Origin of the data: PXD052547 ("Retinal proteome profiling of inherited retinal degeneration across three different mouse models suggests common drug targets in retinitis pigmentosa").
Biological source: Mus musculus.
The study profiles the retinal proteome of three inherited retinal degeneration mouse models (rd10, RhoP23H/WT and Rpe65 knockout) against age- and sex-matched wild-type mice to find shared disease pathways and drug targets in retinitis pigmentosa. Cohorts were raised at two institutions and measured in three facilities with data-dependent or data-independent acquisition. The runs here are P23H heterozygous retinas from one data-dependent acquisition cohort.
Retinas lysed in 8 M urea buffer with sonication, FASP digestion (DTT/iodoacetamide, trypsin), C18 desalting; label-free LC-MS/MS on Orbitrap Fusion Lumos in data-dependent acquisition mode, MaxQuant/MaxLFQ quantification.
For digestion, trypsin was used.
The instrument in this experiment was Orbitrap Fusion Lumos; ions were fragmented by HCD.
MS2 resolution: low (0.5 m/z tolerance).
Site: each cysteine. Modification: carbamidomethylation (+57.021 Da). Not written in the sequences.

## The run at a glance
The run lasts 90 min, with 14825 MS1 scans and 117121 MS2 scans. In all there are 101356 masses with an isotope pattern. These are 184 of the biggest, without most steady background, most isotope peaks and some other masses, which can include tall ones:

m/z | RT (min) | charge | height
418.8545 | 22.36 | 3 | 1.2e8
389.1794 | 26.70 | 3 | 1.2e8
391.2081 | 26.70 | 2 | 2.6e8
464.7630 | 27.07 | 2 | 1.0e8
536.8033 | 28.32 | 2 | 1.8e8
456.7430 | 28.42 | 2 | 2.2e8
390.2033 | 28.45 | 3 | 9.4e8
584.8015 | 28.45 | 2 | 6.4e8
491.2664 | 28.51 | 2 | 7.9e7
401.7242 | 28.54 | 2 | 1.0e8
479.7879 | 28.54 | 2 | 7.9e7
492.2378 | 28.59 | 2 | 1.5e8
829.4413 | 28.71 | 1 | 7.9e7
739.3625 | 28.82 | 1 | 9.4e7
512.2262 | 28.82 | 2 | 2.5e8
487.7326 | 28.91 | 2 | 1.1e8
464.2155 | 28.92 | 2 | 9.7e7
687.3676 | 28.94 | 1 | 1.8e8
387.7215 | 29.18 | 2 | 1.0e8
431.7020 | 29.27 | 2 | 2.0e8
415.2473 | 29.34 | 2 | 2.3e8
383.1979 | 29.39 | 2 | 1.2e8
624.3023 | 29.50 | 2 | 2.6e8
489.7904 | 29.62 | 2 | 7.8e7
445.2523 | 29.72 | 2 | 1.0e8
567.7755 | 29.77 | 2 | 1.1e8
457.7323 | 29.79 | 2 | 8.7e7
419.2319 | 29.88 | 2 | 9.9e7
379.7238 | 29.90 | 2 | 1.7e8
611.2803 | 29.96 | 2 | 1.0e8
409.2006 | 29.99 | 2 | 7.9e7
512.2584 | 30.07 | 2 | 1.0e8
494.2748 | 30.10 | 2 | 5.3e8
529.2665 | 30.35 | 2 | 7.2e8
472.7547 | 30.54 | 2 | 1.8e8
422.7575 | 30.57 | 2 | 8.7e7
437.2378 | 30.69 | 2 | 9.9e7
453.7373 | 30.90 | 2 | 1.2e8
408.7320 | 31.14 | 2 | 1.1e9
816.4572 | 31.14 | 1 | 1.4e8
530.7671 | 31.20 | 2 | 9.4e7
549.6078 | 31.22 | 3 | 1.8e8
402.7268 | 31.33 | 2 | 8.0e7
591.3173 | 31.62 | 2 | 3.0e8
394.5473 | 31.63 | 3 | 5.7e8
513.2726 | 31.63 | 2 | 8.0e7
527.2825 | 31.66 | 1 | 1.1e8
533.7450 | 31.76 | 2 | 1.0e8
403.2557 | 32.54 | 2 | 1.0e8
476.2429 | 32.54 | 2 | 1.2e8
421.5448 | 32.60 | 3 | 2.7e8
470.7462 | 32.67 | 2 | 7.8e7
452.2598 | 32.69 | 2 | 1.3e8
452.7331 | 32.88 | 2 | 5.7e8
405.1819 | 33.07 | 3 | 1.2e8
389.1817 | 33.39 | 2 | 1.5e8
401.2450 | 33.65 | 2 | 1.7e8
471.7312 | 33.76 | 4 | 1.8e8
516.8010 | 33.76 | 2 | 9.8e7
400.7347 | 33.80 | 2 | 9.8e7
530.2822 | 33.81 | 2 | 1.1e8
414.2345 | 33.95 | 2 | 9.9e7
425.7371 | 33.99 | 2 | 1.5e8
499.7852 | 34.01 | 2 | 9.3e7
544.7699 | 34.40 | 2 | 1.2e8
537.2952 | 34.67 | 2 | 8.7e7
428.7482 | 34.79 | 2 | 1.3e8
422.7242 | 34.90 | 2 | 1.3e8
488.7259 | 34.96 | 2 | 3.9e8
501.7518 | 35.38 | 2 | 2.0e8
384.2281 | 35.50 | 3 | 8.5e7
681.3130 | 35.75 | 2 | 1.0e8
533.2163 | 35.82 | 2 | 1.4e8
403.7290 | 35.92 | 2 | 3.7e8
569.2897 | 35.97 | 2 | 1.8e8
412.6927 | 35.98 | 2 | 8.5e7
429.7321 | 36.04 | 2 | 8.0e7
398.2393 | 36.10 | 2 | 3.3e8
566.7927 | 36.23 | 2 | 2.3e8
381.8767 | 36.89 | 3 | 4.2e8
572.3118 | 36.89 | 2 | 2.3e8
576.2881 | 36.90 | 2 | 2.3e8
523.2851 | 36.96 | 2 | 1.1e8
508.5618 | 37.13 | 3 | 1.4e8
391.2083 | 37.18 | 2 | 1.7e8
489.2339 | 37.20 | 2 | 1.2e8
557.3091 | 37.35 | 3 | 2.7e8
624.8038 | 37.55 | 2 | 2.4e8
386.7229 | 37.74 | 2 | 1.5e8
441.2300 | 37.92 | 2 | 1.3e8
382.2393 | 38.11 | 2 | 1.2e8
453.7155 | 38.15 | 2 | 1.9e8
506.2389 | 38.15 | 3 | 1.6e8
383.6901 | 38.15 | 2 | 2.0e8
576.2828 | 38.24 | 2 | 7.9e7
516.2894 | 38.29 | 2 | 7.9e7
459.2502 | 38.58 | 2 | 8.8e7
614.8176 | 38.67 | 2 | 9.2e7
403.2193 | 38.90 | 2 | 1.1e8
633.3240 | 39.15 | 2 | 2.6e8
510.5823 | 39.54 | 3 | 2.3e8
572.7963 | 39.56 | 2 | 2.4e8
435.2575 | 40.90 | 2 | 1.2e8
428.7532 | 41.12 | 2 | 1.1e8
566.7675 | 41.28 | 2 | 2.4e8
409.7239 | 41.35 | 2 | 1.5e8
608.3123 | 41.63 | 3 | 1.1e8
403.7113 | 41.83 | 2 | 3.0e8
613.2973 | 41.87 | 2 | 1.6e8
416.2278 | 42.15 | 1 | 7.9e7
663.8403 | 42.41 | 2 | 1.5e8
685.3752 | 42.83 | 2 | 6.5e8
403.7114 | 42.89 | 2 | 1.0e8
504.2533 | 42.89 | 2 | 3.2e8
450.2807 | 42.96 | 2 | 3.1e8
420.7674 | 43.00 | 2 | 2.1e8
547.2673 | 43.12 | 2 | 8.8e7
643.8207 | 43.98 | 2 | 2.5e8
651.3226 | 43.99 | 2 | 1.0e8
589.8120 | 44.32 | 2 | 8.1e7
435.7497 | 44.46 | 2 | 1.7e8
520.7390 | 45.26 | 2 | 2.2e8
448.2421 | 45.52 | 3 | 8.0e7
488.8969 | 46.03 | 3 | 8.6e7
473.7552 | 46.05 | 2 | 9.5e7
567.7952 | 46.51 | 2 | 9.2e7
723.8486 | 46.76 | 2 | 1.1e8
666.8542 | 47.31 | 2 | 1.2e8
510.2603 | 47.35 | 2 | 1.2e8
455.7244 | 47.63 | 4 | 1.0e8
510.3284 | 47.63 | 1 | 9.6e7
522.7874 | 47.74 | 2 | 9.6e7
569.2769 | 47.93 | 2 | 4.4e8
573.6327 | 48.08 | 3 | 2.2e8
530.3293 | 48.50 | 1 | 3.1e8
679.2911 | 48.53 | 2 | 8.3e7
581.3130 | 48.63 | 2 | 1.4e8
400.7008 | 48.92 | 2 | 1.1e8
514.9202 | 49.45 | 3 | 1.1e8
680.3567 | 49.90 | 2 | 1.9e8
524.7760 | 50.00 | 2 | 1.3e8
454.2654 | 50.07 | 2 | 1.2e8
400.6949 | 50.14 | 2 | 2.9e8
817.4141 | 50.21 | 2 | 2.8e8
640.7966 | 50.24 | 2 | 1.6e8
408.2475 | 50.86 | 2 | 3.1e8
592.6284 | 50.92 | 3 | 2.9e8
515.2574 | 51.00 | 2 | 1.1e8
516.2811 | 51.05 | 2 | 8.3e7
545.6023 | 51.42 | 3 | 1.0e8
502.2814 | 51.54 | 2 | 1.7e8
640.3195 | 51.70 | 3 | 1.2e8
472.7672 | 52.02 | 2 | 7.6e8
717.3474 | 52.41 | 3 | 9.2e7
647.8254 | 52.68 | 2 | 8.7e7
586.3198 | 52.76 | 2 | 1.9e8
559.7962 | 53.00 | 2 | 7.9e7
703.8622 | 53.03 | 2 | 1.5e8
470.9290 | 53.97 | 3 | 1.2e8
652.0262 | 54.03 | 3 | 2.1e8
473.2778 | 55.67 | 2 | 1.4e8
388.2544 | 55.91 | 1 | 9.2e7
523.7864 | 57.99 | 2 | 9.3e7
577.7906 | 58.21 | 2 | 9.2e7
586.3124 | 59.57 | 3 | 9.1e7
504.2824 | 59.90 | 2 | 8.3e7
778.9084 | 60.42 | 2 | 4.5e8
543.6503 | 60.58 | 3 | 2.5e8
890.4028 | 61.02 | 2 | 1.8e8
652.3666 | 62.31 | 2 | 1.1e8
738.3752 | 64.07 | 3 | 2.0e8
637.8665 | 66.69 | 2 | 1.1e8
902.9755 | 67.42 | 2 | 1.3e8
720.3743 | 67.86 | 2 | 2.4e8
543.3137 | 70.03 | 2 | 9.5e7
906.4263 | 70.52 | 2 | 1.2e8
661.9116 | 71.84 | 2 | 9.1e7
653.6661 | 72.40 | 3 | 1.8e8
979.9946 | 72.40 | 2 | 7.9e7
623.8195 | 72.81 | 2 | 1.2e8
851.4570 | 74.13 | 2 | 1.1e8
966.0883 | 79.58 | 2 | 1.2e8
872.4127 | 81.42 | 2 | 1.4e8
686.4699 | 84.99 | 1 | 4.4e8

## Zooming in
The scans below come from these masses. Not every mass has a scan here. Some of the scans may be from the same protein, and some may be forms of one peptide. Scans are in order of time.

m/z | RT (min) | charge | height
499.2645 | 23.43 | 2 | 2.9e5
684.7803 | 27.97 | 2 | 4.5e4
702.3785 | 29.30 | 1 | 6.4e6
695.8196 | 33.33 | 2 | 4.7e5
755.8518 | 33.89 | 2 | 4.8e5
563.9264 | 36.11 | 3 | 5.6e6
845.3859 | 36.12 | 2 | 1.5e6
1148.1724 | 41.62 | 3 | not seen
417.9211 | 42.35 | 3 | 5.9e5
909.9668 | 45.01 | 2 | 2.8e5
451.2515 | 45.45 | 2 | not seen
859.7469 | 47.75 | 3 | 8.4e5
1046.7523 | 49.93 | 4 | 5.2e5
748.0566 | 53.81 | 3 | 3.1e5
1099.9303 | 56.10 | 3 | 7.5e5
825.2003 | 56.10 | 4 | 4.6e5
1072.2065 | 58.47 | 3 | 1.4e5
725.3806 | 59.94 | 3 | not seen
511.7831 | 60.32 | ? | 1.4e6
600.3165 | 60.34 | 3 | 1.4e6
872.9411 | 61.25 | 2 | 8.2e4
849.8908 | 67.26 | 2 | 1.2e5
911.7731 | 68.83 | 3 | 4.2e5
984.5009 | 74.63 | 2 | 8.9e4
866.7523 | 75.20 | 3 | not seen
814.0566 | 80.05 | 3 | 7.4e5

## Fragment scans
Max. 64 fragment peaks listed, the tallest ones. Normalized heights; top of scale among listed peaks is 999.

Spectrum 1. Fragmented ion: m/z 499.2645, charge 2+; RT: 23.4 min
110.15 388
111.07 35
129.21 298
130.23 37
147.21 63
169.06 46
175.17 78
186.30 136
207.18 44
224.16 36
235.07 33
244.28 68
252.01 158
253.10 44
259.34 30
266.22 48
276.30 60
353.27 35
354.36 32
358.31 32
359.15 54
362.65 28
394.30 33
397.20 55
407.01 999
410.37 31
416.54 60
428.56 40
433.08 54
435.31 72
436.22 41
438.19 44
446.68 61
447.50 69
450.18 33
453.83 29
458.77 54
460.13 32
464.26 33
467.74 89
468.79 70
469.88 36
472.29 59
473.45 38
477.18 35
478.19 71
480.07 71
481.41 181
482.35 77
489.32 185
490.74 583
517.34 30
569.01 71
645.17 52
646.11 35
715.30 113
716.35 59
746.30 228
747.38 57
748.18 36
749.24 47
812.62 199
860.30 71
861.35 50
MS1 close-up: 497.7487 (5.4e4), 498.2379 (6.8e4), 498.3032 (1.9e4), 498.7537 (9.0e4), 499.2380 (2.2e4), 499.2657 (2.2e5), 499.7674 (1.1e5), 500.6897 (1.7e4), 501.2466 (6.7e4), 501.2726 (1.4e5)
What each peak is:
mz,ion
175.17,y1+
224.16,a2+
235.07,b2-NH3+
252.01,b2+
276.30,y2+
353.27,b3+
464.26,b4-NH3+
481.41,b4+
482.35,b4+ isotope
517.34,y4+
746.30,y6+
747.38,y6+ isotope
Hits:
* HNTQQLTR - very strong
Protein: 1-phosphatidylinositol 4,5-bisphosphate phosphodiesterase delta-3 (Plcd3, Q8K2J0)

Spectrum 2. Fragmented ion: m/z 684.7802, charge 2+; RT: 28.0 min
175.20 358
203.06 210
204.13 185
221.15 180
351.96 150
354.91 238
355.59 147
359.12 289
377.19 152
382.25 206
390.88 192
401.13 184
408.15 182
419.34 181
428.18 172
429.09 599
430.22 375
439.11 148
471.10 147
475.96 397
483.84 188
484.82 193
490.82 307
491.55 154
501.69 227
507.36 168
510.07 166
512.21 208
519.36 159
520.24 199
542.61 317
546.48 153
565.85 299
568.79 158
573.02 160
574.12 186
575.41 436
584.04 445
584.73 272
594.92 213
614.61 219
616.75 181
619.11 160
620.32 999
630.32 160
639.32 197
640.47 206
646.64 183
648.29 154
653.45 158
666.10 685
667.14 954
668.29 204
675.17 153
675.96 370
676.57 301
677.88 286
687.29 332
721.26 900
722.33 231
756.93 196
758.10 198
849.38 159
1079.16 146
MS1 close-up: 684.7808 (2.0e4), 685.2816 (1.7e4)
What each peak is:
mz,ion
175.20,y1+
203.06,b2+
359.12,y3-H2O+
377.19,y3+
401.13,b4-H2O+
419.34,b4+
475.96,y8++
520.24,b5+
584.04,y10++
620.32,y5+
630.32,b6-H2O+
648.29,b6+
675.96,p-H2O++
676.57,p-NH3++
721.26,y6+
722.33,y6+ isotope
849.38,y7+
Hits:
* SDSETQTENSDR - very strong
Protein: Inositol polyphosphate 1-phosphatase (Inpp1, P49442)

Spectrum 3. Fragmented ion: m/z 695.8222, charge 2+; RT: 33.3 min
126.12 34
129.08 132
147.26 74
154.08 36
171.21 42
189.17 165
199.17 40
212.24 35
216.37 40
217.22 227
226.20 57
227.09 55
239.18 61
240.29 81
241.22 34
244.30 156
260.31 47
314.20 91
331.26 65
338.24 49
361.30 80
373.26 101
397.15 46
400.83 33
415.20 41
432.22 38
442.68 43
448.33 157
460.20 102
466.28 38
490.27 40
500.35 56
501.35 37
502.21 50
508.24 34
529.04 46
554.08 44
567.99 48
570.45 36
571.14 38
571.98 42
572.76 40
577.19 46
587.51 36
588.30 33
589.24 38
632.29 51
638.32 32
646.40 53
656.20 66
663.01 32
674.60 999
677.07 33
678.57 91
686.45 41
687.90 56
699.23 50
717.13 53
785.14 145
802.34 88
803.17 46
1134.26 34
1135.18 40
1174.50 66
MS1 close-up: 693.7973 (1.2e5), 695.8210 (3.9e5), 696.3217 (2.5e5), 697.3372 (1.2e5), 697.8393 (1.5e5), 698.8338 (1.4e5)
What each peak is:
mz,ion
129.08,y1-H2O+
147.26,y1+
189.17,a2+
199.17,b2-H2O+
217.22,b2+
260.31,y2+
314.20,b3-NH3+
331.26,b3+
361.30,y3+
432.22,a4+
448.33,y4+
460.20,b4+
571.14,b5-H2O+
577.19,y5+
589.24,b5+
674.60,y6+
699.23,b6-H2O+
802.34,y7+
803.17,y7+ isotope
1174.50,y10+
Hits:
* SENEEQPESTLK - very strong
Protein: Transcription elongation factor A protein-like 1 (Tceal1, Q921P9)

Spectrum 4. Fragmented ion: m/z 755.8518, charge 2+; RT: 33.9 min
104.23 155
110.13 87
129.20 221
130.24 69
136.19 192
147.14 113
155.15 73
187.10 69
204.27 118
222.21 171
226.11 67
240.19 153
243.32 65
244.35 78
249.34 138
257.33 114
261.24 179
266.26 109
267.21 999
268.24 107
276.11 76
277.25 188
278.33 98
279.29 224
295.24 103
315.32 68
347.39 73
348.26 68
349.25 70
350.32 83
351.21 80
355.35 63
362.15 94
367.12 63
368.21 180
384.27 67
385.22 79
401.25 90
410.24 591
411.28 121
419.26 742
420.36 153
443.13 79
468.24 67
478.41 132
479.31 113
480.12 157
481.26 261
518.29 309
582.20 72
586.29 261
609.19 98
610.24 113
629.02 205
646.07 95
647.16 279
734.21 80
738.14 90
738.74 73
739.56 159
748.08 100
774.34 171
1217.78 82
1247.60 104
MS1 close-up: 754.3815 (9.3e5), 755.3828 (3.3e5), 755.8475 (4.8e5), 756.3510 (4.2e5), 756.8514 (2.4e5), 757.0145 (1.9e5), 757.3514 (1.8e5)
What each peak is:
mz,ion
129.20,y1-H2O+
136.19,Y immonium
147.14,y1+
243.32,y2-H2O+
261.24,y2+
267.21,a2+
277.25,b2-H2O+
295.24,b2+
362.15,y3+
401.25,y4-H2O+
410.24,b3+
411.28,b3+ isotope
419.26,y4+
420.36,y4+ isotope
481.26,b4+
518.29,y5+
609.19,b5+
774.34,y7+
Hits:
* MYDAQQQQVGTNK - very strong
Protein: Prolow-density lipoprotein receptor-related protein 1 (Lrp1, Q91ZX7)

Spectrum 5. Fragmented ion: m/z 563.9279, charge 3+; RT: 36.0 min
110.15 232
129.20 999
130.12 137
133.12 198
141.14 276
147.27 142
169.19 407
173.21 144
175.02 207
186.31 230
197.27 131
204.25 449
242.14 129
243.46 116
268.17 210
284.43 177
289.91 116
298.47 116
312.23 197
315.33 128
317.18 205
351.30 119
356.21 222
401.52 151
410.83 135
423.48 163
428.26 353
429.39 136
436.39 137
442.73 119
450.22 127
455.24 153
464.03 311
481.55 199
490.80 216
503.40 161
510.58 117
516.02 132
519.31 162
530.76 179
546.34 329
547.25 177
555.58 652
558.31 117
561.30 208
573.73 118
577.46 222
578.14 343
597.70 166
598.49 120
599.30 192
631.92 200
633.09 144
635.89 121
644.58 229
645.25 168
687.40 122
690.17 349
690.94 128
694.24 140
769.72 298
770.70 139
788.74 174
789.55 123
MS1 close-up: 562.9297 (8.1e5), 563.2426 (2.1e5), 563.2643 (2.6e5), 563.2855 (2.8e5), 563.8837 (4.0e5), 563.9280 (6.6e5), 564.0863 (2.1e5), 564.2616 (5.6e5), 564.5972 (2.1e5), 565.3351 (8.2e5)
What each peak is:
mz,ion
129.20,y1-H2O+
147.27,y1+
204.25,y2+
317.18,y3+
356.21,b7++
428.26,b4+
429.39,b4+ isotope
436.39,b8++
561.30,y5+
631.92,y11++
687.40,b12++ or y12-H2O++
690.17,y6+
Hits:
* LGKEPADCEEDELGK - very strong
Protein: Rod cGMP-specific 3',5'-cyclic phosphodiesterase subunit beta (Pde6b, P23440)

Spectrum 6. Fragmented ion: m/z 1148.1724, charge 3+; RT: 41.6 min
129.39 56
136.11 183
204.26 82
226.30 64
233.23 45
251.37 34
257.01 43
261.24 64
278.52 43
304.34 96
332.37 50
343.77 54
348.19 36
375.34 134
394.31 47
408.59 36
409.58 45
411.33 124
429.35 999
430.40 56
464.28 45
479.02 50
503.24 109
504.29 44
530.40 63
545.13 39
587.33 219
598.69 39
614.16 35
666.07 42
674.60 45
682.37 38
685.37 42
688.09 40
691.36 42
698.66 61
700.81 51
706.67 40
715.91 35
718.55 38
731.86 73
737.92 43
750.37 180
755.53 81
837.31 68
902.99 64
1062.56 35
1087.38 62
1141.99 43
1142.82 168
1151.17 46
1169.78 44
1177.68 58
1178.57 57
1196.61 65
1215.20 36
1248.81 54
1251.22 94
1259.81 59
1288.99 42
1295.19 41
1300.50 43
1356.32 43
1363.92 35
What each peak is:
mz,ion
136.11,Y immonium
204.26,y2+
304.34,b3-H2O+
332.37,y3+
411.33,y4-H2O+
429.35,y4+
430.40,y4+ isotope
530.40,y5+
587.33,y6+
691.36,b13++
715.91,y13++
750.37,y7+
755.53,b14++
902.99,y16++
1196.61,b11+
1259.81,b22++
Hits:
* ASYSSGYQSHQGQQQPYNQSQYSSYGTPQGK picked at isotope +1 - moderate
* ASYSSGYQSHQGQQQ(+0.98)PYNQSQYSSYGTPQGK - very weak
Protein: Interleukin enhancer-binding factor 3 (Ilf3, Q9Z1X4), if the peptide is right

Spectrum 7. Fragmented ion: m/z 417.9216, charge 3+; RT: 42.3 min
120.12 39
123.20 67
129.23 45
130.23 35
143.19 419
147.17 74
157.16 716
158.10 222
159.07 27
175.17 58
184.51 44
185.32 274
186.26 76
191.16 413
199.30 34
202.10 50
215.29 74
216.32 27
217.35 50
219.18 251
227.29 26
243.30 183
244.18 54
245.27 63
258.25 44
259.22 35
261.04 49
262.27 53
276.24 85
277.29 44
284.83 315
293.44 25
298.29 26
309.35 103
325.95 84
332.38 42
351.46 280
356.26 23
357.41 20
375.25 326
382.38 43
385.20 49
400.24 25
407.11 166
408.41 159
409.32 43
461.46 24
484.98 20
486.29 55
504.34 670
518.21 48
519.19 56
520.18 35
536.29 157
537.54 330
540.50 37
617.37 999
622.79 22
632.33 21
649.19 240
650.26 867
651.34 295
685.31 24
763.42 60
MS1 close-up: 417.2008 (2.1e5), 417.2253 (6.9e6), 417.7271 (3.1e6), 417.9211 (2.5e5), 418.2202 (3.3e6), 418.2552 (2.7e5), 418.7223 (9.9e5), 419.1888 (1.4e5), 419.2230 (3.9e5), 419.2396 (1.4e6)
What each peak is:
mz,ion
143.19,b4++
157.16,b2+
175.17,y1+
325.95,b8++
356.26,b5+
400.24,y7++
Hits:
* GVAGAPPTVTLLR - weak
* FLLYLQVISR - very weak
Different peptides fit this precursor.
Protein: Prolow-density lipoprotein receptor-related protein 1 (Lrp1, Q91ZX7), if the peptide is right

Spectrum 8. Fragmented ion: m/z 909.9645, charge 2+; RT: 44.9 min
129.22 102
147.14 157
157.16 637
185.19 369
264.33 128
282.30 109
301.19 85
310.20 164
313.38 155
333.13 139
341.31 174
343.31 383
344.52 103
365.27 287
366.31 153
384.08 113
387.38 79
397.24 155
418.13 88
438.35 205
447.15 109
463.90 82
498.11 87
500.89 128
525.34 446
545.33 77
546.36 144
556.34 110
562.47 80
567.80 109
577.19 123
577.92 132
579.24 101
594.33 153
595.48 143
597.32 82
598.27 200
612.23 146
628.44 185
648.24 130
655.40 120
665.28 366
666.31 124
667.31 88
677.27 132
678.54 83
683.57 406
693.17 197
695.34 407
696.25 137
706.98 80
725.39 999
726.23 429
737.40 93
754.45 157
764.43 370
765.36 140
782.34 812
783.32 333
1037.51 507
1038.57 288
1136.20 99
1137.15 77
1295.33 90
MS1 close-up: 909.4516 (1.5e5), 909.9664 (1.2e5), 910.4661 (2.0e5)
What each peak is:
mz,ion
129.22,y1-H2O+
147.14,y1+
157.16,a2+
185.19,b2+
282.30,b3+
343.31,y3+
397.24,b4+
525.34,b5+
594.33,b6-H2O+
612.23,b6+
628.44,y6+
655.40,a7+
665.28,b7-H2O+
725.39,y7+
726.23,y7+ isotope
754.45,a8+
764.43,b8-H2O+
782.34,b8+
783.32,b8+ isotope
1037.51,y10+
1038.57,y10+ isotope
Hits:
* SPPDQSAVPNTPPSTPVK - very strong
Protein: Alpha-adducin (Add1, Q9QYC0)

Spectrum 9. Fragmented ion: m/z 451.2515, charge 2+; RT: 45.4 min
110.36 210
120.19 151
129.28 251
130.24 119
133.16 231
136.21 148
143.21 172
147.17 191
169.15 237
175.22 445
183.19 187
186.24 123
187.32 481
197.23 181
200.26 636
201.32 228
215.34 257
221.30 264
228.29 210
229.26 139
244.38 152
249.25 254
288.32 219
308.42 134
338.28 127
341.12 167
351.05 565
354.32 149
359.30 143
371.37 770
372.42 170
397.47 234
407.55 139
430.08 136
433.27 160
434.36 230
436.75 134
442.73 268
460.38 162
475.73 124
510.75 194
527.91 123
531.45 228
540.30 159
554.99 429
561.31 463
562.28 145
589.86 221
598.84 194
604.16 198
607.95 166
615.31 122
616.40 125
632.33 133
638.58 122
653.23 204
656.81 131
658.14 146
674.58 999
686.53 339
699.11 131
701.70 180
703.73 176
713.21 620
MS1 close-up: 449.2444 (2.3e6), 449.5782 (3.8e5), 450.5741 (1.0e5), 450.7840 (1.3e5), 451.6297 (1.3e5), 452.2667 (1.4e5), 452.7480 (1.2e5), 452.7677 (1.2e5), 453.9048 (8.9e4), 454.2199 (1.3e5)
What each peak is:
mz,ion
129.28,y1-H2O+
147.17,y1+
200.26,a2+
228.29,b2+
244.38,y2+
359.30,y3+
460.38,y4+
561.31,y5+
562.28,y5+ isotope
674.58,y6+
Hits:
* LNLTTDPK - very strong
Protein: Golgi apparatus protein 1 (Glg1, Q61543)

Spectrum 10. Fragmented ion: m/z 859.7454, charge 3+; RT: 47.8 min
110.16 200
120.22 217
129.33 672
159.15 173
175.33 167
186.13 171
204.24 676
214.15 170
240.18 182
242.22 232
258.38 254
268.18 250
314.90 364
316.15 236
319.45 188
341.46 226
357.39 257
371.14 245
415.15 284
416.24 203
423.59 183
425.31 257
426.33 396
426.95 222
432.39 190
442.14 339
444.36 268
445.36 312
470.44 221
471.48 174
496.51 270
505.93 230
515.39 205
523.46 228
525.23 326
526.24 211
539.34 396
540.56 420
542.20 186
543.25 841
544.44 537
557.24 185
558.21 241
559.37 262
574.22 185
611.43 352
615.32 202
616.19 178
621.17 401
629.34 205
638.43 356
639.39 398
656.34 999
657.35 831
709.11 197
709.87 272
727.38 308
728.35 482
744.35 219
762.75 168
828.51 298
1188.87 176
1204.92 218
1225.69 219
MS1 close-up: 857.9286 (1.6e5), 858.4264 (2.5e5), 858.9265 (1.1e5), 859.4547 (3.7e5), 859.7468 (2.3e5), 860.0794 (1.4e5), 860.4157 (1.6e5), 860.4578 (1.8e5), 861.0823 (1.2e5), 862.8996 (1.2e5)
What each peak is:
mz,ion
110.16,H immonium
120.22,F immonium
159.15,W immonium
186.13,y2-H2O+
204.24,y2+
442.14,b4-H2O+
542.20,b5-NH3+
559.37,b5+
615.32,y5-H2O+
744.35,y6-NH3+
Hits:
* KTETVCTFQDGALVQHQQWDGK picked at isotope +1 - weak
Protein: Fatty acid-binding protein 5 (Fabp5, Q05816), if the peptide is right

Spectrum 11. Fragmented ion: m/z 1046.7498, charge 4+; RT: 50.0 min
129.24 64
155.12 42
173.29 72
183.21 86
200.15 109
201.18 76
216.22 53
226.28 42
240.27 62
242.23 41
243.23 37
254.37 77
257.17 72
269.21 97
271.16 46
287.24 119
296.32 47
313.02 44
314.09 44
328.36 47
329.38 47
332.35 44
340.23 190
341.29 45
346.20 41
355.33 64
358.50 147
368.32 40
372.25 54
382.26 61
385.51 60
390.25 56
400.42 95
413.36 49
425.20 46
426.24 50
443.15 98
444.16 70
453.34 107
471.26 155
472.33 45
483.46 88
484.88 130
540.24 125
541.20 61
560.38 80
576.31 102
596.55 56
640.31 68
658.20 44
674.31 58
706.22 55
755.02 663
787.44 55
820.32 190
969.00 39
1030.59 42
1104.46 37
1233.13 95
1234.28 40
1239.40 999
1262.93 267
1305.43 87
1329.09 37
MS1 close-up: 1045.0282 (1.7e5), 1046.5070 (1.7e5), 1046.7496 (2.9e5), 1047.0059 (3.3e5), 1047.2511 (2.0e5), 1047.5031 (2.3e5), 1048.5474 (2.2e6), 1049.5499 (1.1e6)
What each peak is:
mz,ion
129.24,y1-H2O+
173.29,a2+
183.21,b2-H2O+
200.15,y2-H2O+
242.23,y4++
346.20,y3+
382.26,b5-H2O+
400.42,b5+
453.34,b6-H2O+
471.26,b6+
472.33,b6+ isotope
483.46,y4+
596.55,y5+
755.02,y13++
1239.40,y21++
1305.43,y35+++
Hits:
* LSAGAAPSEESPERPVEPTEEQQQQPPTEDPQ(+0.98)FLHQAK - weak
Protein: Synapse-associated protein 1 (Syap1, Q9D5V6), if the peptide is right

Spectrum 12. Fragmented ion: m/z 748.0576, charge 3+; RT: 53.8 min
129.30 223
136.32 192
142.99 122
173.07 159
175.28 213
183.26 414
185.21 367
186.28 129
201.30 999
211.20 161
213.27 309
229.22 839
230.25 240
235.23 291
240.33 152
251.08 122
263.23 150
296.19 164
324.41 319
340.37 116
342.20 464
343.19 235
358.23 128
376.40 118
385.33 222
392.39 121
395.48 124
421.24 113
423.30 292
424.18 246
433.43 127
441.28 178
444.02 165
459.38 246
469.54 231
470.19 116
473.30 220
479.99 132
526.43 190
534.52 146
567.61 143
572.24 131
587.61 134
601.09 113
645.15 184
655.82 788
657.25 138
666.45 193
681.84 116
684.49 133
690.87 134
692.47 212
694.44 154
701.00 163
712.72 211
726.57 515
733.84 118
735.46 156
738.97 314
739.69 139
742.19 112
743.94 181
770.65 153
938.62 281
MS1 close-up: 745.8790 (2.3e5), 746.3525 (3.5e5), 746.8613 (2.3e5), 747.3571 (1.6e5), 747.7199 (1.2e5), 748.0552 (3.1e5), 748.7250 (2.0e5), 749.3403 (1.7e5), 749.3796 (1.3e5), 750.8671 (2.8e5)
What each peak is:
mz,ion
175.28,y1+
201.30,a2+
211.20,b2-H2O+
229.22,b2+
342.20,b3+
385.33,y3-NH3+
441.28,b4+ or y4-H2O+
459.38,y4+
701.00,b12++
712.72,y13++
938.62,y9+
Hits:
* EVIVYVDDNQKPPVGEGLNR picked at isotope +1 - moderate
* EVIVYVDDN(+0.98)QKPPVGEGLNR - very weak
The extra dalton could be deamidation or an isotope peak.
Protein: Nuclear pore complex protein Nup98-Nup96 (Nup98, Q6PFD9)

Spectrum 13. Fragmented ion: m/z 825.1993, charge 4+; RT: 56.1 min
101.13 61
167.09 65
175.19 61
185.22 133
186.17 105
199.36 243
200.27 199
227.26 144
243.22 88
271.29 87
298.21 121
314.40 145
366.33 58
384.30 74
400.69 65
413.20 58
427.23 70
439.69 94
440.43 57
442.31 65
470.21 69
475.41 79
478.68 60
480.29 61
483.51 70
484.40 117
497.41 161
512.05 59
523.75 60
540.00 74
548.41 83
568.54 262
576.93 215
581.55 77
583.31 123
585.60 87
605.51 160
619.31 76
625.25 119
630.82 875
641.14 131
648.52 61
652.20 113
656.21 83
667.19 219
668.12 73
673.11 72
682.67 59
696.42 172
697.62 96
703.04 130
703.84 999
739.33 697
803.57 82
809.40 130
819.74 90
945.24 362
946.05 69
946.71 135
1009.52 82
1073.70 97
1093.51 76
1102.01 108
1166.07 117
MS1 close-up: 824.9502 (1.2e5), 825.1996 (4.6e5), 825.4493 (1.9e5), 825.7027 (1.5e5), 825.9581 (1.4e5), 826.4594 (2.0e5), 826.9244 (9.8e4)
What each peak is:
mz,ion
175.19,y1+
199.36,a2+
227.26,b2+
298.21,b3+
480.29,b5-NH3+
497.41,b5+
568.54,b6+
605.51,b13++
619.31,y5+
630.82,y18+++
641.14,b14++
696.42,b7+
697.62,b7+ isotope
703.84,y13++
739.33,y14++
809.40,b8+
945.24,y18++
946.71,b20++
1009.52,y19++
1073.70,y21++
1102.01,y22++
1166.07,y23++
Hits:
* ILAAQAQLSAQGGAQPSVEAPAPPRPTATQ(+0.98)LTR - moderate
* ILAAQAQLSAQGGAQPSVEAPAPPRPTATQLTR picked at isotope +1 - very weak
* ILAAQAQLSAQGGAQ(+0.98)PSVEAPAPPRPTATQLTR - very weak
Protein: Mitochondrial glutamate carrier 1 (Slc25a22, Q9D6M3)

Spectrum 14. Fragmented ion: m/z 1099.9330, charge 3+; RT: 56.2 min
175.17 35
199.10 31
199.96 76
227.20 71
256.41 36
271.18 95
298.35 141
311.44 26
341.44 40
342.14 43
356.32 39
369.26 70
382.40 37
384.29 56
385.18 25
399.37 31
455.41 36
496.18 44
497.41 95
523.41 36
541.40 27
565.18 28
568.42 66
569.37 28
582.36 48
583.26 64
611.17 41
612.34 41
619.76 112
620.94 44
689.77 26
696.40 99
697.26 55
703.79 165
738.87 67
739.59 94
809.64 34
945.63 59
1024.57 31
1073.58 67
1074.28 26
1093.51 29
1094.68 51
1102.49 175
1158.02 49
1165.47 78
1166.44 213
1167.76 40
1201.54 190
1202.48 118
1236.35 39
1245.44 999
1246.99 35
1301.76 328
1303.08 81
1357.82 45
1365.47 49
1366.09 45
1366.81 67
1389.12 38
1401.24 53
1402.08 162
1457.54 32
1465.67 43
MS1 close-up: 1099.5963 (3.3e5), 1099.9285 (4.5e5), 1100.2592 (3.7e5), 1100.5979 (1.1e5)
What each peak is:
mz,ion
175.17,y1+
227.20,b2+
298.35,b3+
369.26,b4+
497.41,b5+
568.42,b6+
569.37,b6+ isotope
619.76,y11++ or y5+
696.40,b7+
697.26,b7+ isotope
703.79,y13++
739.59,y14++
809.64,b8+
945.63,y18++
1073.58,y21++
1102.49,y22++
1166.44,y23++
1201.54,y24++
1245.44,y25++
1301.76,y26++
1401.24,y28++
Hits:
* ILAAQAQLSAQGGAQPSVEAPAPPRPTATQ(+0.98)LTR - weak
* ILAAQAQLSAQGGAQ(+0.98)PSVEAPAPPRPTATQLTR - very weak
Positional isomers that this scan does not fully resolve.
Protein: Mitochondrial glutamate carrier 1 (Slc25a22, Q9D6M3), if the peptide is right

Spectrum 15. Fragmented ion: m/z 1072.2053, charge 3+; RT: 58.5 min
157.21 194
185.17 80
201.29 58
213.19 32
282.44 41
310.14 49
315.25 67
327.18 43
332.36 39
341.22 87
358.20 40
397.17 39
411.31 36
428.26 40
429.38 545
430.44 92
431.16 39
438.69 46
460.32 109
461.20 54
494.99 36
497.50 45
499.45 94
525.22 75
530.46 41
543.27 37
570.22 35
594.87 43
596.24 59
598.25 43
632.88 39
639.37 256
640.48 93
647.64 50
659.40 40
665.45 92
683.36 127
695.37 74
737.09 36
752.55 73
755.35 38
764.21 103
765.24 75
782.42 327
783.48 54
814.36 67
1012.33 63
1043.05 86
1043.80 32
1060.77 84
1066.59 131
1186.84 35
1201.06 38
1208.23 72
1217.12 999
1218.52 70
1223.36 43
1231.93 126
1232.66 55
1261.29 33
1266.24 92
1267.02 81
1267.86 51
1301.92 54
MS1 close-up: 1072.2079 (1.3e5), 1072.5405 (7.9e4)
What each peak is:
mz,ion
157.21,a2+ or y1-H2O+
185.17,b2+
397.17,b4+
460.32,y4+
525.22,b5+
665.45,b7-H2O+
683.36,b7+
782.42,b8+
783.48,b8+ isotope
814.36,y7+
1043.05,y29+++
1060.77,y19++
1266.24,y23++
1301.92,y24++
Hits:
* SPPDQSAVPNTPPSTPVKLEEDLPQEPTSR picked at isotope +1 - weak
* SPPDQSAVPN(+0.98)TPPSTPVKLEEDLPQEPTSR - very weak
Protein: Alpha-adducin (Add1, Q9QYC0), if the peptide is right

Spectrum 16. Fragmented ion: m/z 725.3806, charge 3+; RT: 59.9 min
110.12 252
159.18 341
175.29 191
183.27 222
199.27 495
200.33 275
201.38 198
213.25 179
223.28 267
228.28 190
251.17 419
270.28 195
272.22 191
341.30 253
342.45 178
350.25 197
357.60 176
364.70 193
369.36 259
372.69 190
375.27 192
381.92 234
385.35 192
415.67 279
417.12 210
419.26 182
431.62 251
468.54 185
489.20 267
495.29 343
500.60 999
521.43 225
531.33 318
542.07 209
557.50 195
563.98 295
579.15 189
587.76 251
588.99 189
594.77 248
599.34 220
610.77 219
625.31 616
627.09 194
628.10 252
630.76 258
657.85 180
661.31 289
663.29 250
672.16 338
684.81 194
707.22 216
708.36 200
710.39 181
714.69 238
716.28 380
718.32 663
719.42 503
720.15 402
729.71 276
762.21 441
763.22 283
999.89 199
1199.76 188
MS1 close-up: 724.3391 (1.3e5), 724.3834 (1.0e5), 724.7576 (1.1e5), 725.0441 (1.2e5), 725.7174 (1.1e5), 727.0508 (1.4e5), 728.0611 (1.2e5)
What each peak is: none
Hits: not identified

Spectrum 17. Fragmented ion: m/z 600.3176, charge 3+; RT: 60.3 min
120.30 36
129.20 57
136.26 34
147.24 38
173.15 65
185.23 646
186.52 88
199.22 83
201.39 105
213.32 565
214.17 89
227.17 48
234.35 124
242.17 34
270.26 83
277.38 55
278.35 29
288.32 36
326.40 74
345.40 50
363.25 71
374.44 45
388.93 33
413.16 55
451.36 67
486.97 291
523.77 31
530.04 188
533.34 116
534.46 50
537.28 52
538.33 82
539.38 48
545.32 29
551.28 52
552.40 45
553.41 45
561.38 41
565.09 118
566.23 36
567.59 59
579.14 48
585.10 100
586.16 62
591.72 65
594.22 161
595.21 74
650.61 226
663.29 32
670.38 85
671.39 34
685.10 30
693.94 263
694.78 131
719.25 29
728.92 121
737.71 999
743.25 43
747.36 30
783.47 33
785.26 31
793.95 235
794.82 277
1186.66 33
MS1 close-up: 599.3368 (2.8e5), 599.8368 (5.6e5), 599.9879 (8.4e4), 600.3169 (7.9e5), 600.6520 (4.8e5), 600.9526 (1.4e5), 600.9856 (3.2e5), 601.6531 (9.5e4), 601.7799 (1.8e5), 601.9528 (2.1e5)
What each peak is:
mz,ion
129.20,y1-H2O+
147.24,y1+
185.23,a2+
213.32,b2+
234.35,y2+
326.40,b3+
345.40,y3-H2O+
363.25,y3+
530.04,y9++ or y14+++
533.34,y5+
534.46,y5+ isotope
585.10,y10-H2O++
594.22,y10++
650.61,y11++
670.38,y6+
671.39,y6+ isotope
693.94,y12++
719.25,b13++
737.71,y13++
793.95,y14++
1186.66,y10+
Hits:
* VLISSLQDCLHGIESK - very strong
Protein: Cleavage and polyadenylation specificity factor subunit 6 (Cpsf6, Q6NVF9)

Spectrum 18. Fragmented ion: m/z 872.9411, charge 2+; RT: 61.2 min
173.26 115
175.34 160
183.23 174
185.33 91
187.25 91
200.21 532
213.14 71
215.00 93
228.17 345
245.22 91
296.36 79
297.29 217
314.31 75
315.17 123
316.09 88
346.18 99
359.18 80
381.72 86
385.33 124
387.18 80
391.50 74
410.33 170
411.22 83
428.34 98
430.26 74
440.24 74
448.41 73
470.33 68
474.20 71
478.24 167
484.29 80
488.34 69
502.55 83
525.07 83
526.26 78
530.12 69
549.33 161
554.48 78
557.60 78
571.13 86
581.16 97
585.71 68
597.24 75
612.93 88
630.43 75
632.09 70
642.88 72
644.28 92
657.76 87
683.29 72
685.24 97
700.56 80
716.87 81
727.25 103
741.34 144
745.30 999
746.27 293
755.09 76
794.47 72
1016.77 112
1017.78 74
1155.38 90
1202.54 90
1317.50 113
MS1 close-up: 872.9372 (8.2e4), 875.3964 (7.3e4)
What each peak is:
mz,ion
175.34,y1+
200.21,a2+
228.17,b2+
297.29,b3-H2O+
315.17,b3+
410.33,b4-H2O+
428.34,b4+
478.24,y4+
549.33,y5+
745.30,y7+
746.27,y7+ isotope
1016.77,y10+
1017.78,y10+ isotope
1202.54,y12+
1317.50,y13+
Hits:
* NISLDSVDGVPVASTDR - very strong
Protein: Ciliary neurotrophic factor (Cntf, P51642)

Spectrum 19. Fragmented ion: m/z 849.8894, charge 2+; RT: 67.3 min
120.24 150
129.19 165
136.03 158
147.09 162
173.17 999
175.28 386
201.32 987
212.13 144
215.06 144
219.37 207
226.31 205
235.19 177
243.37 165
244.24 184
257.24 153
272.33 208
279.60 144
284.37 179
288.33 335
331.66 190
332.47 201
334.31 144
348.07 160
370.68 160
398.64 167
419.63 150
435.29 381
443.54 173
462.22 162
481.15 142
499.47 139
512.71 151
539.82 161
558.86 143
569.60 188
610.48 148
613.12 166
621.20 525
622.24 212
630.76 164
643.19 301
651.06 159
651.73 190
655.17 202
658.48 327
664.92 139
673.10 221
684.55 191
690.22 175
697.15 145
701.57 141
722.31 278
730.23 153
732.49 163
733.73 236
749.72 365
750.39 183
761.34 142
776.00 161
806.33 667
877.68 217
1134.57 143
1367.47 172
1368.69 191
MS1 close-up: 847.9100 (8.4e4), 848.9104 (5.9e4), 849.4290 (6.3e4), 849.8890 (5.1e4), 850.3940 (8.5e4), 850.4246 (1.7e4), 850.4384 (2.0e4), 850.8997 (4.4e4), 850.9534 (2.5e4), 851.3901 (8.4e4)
What each peak is:
mz,ion
120.24,F immonium
173.17,a2+
175.28,y1+
201.32,b2+
288.33,y2+
332.47,b3+
435.29,y3+
621.20,y4+
622.24,y4+ isotope
684.55,y11++
732.49,y5-NH3+
749.72,y5+
806.33,y6+ or y13++
877.68,y7+
Hits:
* SIMSDQCAGQWFLR - very strong
Protein: Non-lysosomal glucosylceramidase (Gba2, Q69ZF3)

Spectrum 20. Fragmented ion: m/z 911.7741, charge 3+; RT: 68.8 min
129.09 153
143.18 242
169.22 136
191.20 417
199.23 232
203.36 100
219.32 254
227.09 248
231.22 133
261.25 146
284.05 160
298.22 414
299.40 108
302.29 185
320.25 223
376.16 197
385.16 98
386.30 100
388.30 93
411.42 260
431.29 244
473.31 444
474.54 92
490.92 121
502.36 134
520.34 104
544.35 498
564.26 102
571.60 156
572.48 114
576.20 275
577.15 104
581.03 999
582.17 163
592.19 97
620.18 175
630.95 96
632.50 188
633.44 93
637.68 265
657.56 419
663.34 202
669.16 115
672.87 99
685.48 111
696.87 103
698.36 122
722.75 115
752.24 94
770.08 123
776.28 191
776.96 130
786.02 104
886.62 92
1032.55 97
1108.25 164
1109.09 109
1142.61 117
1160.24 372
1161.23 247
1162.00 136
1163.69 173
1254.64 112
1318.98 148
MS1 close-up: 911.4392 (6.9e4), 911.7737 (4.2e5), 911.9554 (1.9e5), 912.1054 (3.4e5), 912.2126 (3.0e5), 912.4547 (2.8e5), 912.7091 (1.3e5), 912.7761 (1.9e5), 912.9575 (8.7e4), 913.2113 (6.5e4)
What each peak is:
mz,ion
227.09,b2+
376.16,y3+
576.20,y5+
577.15,y5+ isotope
581.03,y11++
592.19,a5+
620.18,b5+
657.56,b12-H2O++
776.28,y7+ or b7+
776.96,y15-H2O++
786.02,y15++
Hits:
* LIDDYGVEEEPAELPEGTSLTVDNK - strong
Protein: Transcriptional activator protein Pur-alpha (Pura, P42669)

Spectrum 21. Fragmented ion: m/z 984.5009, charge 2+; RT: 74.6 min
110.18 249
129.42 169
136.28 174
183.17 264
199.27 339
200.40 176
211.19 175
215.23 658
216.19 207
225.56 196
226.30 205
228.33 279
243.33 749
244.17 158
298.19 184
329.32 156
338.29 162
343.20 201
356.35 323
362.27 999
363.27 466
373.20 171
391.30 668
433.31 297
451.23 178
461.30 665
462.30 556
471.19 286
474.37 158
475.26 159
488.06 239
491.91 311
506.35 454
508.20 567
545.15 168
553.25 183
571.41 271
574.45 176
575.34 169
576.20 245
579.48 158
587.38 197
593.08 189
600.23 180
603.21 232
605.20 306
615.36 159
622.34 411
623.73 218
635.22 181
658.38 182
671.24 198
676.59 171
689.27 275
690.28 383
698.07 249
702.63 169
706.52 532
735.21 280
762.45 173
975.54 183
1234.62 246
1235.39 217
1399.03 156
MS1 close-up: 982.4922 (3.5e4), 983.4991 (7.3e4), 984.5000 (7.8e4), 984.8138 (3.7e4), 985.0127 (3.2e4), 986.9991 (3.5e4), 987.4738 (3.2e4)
What each peak is:
mz,ion
136.28,Y immonium
215.23,a2+
243.33,b2+
338.29,b3-H2O+
356.35,b3+
391.30,y3+
506.35,y4+
571.41,b5+
587.38,y5-H2O+
706.52,y6+
975.54,p-H2O++
1234.62,y11+
Hits:
* EIINTYTEAVQTVDPFK - very strong
Protein: Pre-mRNA-splicing factor SYF1 (Xab2, Q9DCD2)

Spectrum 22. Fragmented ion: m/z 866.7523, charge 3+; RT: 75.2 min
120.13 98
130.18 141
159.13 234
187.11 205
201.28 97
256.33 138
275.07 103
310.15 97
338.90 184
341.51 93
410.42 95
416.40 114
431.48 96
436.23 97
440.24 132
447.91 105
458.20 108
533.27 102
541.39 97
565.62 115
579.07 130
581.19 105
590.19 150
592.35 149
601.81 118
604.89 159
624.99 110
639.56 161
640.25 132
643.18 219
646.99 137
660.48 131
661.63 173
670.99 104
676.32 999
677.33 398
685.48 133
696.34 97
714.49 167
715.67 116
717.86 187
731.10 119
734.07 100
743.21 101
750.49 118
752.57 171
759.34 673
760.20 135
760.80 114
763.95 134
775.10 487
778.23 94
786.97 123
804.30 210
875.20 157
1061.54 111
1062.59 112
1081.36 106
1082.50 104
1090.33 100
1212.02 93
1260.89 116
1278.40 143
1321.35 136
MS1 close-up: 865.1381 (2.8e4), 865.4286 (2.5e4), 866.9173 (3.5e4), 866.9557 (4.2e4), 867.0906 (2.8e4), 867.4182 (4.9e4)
What each peak is:
mz,ion
120.13,F immonium
159.13,W immonium
541.39,b8++
579.07,y5+
604.89,y11++
661.63,y12++
676.32,y6+
677.33,y6+ isotope
759.34,y14++
778.23,b6-H2O+
804.30,y7+
875.20,y8+
1061.54,y10+
1081.36,b8+
1321.35,y12+
Hits:
* EKEFFDVWPVLM(+15.99)GEAQPYSGPR - very strong
Protein: Rod cGMP-specific 3',5'-cyclic phosphodiesterase subunit beta (Pde6b, P23440)

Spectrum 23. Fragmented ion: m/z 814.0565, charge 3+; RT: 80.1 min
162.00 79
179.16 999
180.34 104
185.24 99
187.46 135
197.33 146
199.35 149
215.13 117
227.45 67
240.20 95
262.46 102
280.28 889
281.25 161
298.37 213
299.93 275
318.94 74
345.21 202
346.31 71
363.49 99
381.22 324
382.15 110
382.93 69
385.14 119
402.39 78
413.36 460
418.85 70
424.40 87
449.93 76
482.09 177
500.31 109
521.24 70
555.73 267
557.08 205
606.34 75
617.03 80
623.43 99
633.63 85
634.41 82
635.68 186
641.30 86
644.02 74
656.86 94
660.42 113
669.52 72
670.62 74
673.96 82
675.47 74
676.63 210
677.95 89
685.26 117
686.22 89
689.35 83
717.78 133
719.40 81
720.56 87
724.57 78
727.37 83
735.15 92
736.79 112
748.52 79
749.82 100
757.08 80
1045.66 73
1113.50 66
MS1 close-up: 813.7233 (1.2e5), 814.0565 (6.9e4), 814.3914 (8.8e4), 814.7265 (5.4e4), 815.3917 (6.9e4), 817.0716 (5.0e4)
What each peak is:
mz,ion
345.21,b4-H2O+
685.26,b7-H2O+
748.52,y6+
Hits:
* GAFSNPETLDLYRDIPELQDF - very weak

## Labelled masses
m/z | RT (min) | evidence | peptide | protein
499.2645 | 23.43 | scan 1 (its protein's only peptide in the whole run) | HNTQQLTR | Plcd3 (rests on one peptide)
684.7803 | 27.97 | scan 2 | SDSETQTENSDR | Inpp1
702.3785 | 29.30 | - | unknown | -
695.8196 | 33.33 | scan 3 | SENEEQPESTLK | Tceal1
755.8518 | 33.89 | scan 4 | MYDAQQQQVGTNK | Lrp1
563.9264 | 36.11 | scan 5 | LGKEPADCEEDELGK | Pde6b
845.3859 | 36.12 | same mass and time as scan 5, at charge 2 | LGKEPADCEEDELGK | Pde6b
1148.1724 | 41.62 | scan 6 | ASYSSGYQSHQGQQQPYNQSQYSSYGTPQGK picked at isotope +1 (uncertain) | Ilf3, if the peptide is right
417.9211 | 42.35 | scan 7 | GVAGAPPTVTLLR (only a guess) | Lrp1, if the peptide is right
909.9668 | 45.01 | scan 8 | SPPDQSAVPNTPPSTPVK | Add1
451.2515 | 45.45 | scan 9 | LNLTTDPK | Glg1
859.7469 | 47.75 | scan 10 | KTETVCTFQDGALVQHQQWDGK picked at isotope +1 (uncertain) | Fabp5, if the peptide is right
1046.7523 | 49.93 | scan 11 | LSAGAAPSEESPERPVEPTEEQQQQPPTEDPQ(+0.98)FLHQAK (uncertain) | Syap1, if the peptide is right
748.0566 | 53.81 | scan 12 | EVIVYVDDNQKPPVGEGLNR picked at isotope +1 (uncertain) | Nup98
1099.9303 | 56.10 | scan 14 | ILAAQAQLSAQGGAQPSVEAPAPPRPTATQ(+0.98)LTR (only a guess) | Slc25a22, if the peptide is right
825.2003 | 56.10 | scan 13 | ILAAQAQLSAQGGAQPSVEAPAPPRPTATQ(+0.98)LTR (modification uncertain) | Slc25a22
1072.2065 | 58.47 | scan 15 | SPPDQSAVPNTPPSTPVKLEEDLPQEPTSR picked at isotope +1 (uncertain) | Add1, if the peptide is right
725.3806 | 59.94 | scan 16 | unknown | -
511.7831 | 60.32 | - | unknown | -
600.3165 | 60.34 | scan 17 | VLISSLQDCLHGIESK | Cpsf6
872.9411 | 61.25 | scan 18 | NISLDSVDGVPVASTDR | Cntf
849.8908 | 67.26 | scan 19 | SIMSDQCAGQWFLR | Gba2
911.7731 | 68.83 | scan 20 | LIDDYGVEEEPAELPEGTSLTVDNK | Pura
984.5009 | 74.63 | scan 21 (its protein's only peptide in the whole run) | EIINTYTEAVQTVDPFK | Xab2 (rests on one peptide)
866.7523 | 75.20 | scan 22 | EKEFFDVWPVLM(+15.99)GEAQPYSGPR | Pde6b
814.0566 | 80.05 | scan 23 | GAFSNPETLDLYRDIPELQDF (only a guess) | -

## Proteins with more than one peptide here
- Scans 5 and 22: 2 peptides of Rod cGMP-specific 3',5'-cyclic phosphodiesterase subunit beta (Pde6b, P23440). These scans cover residues 283-304 and 473-487 of its 856 residues.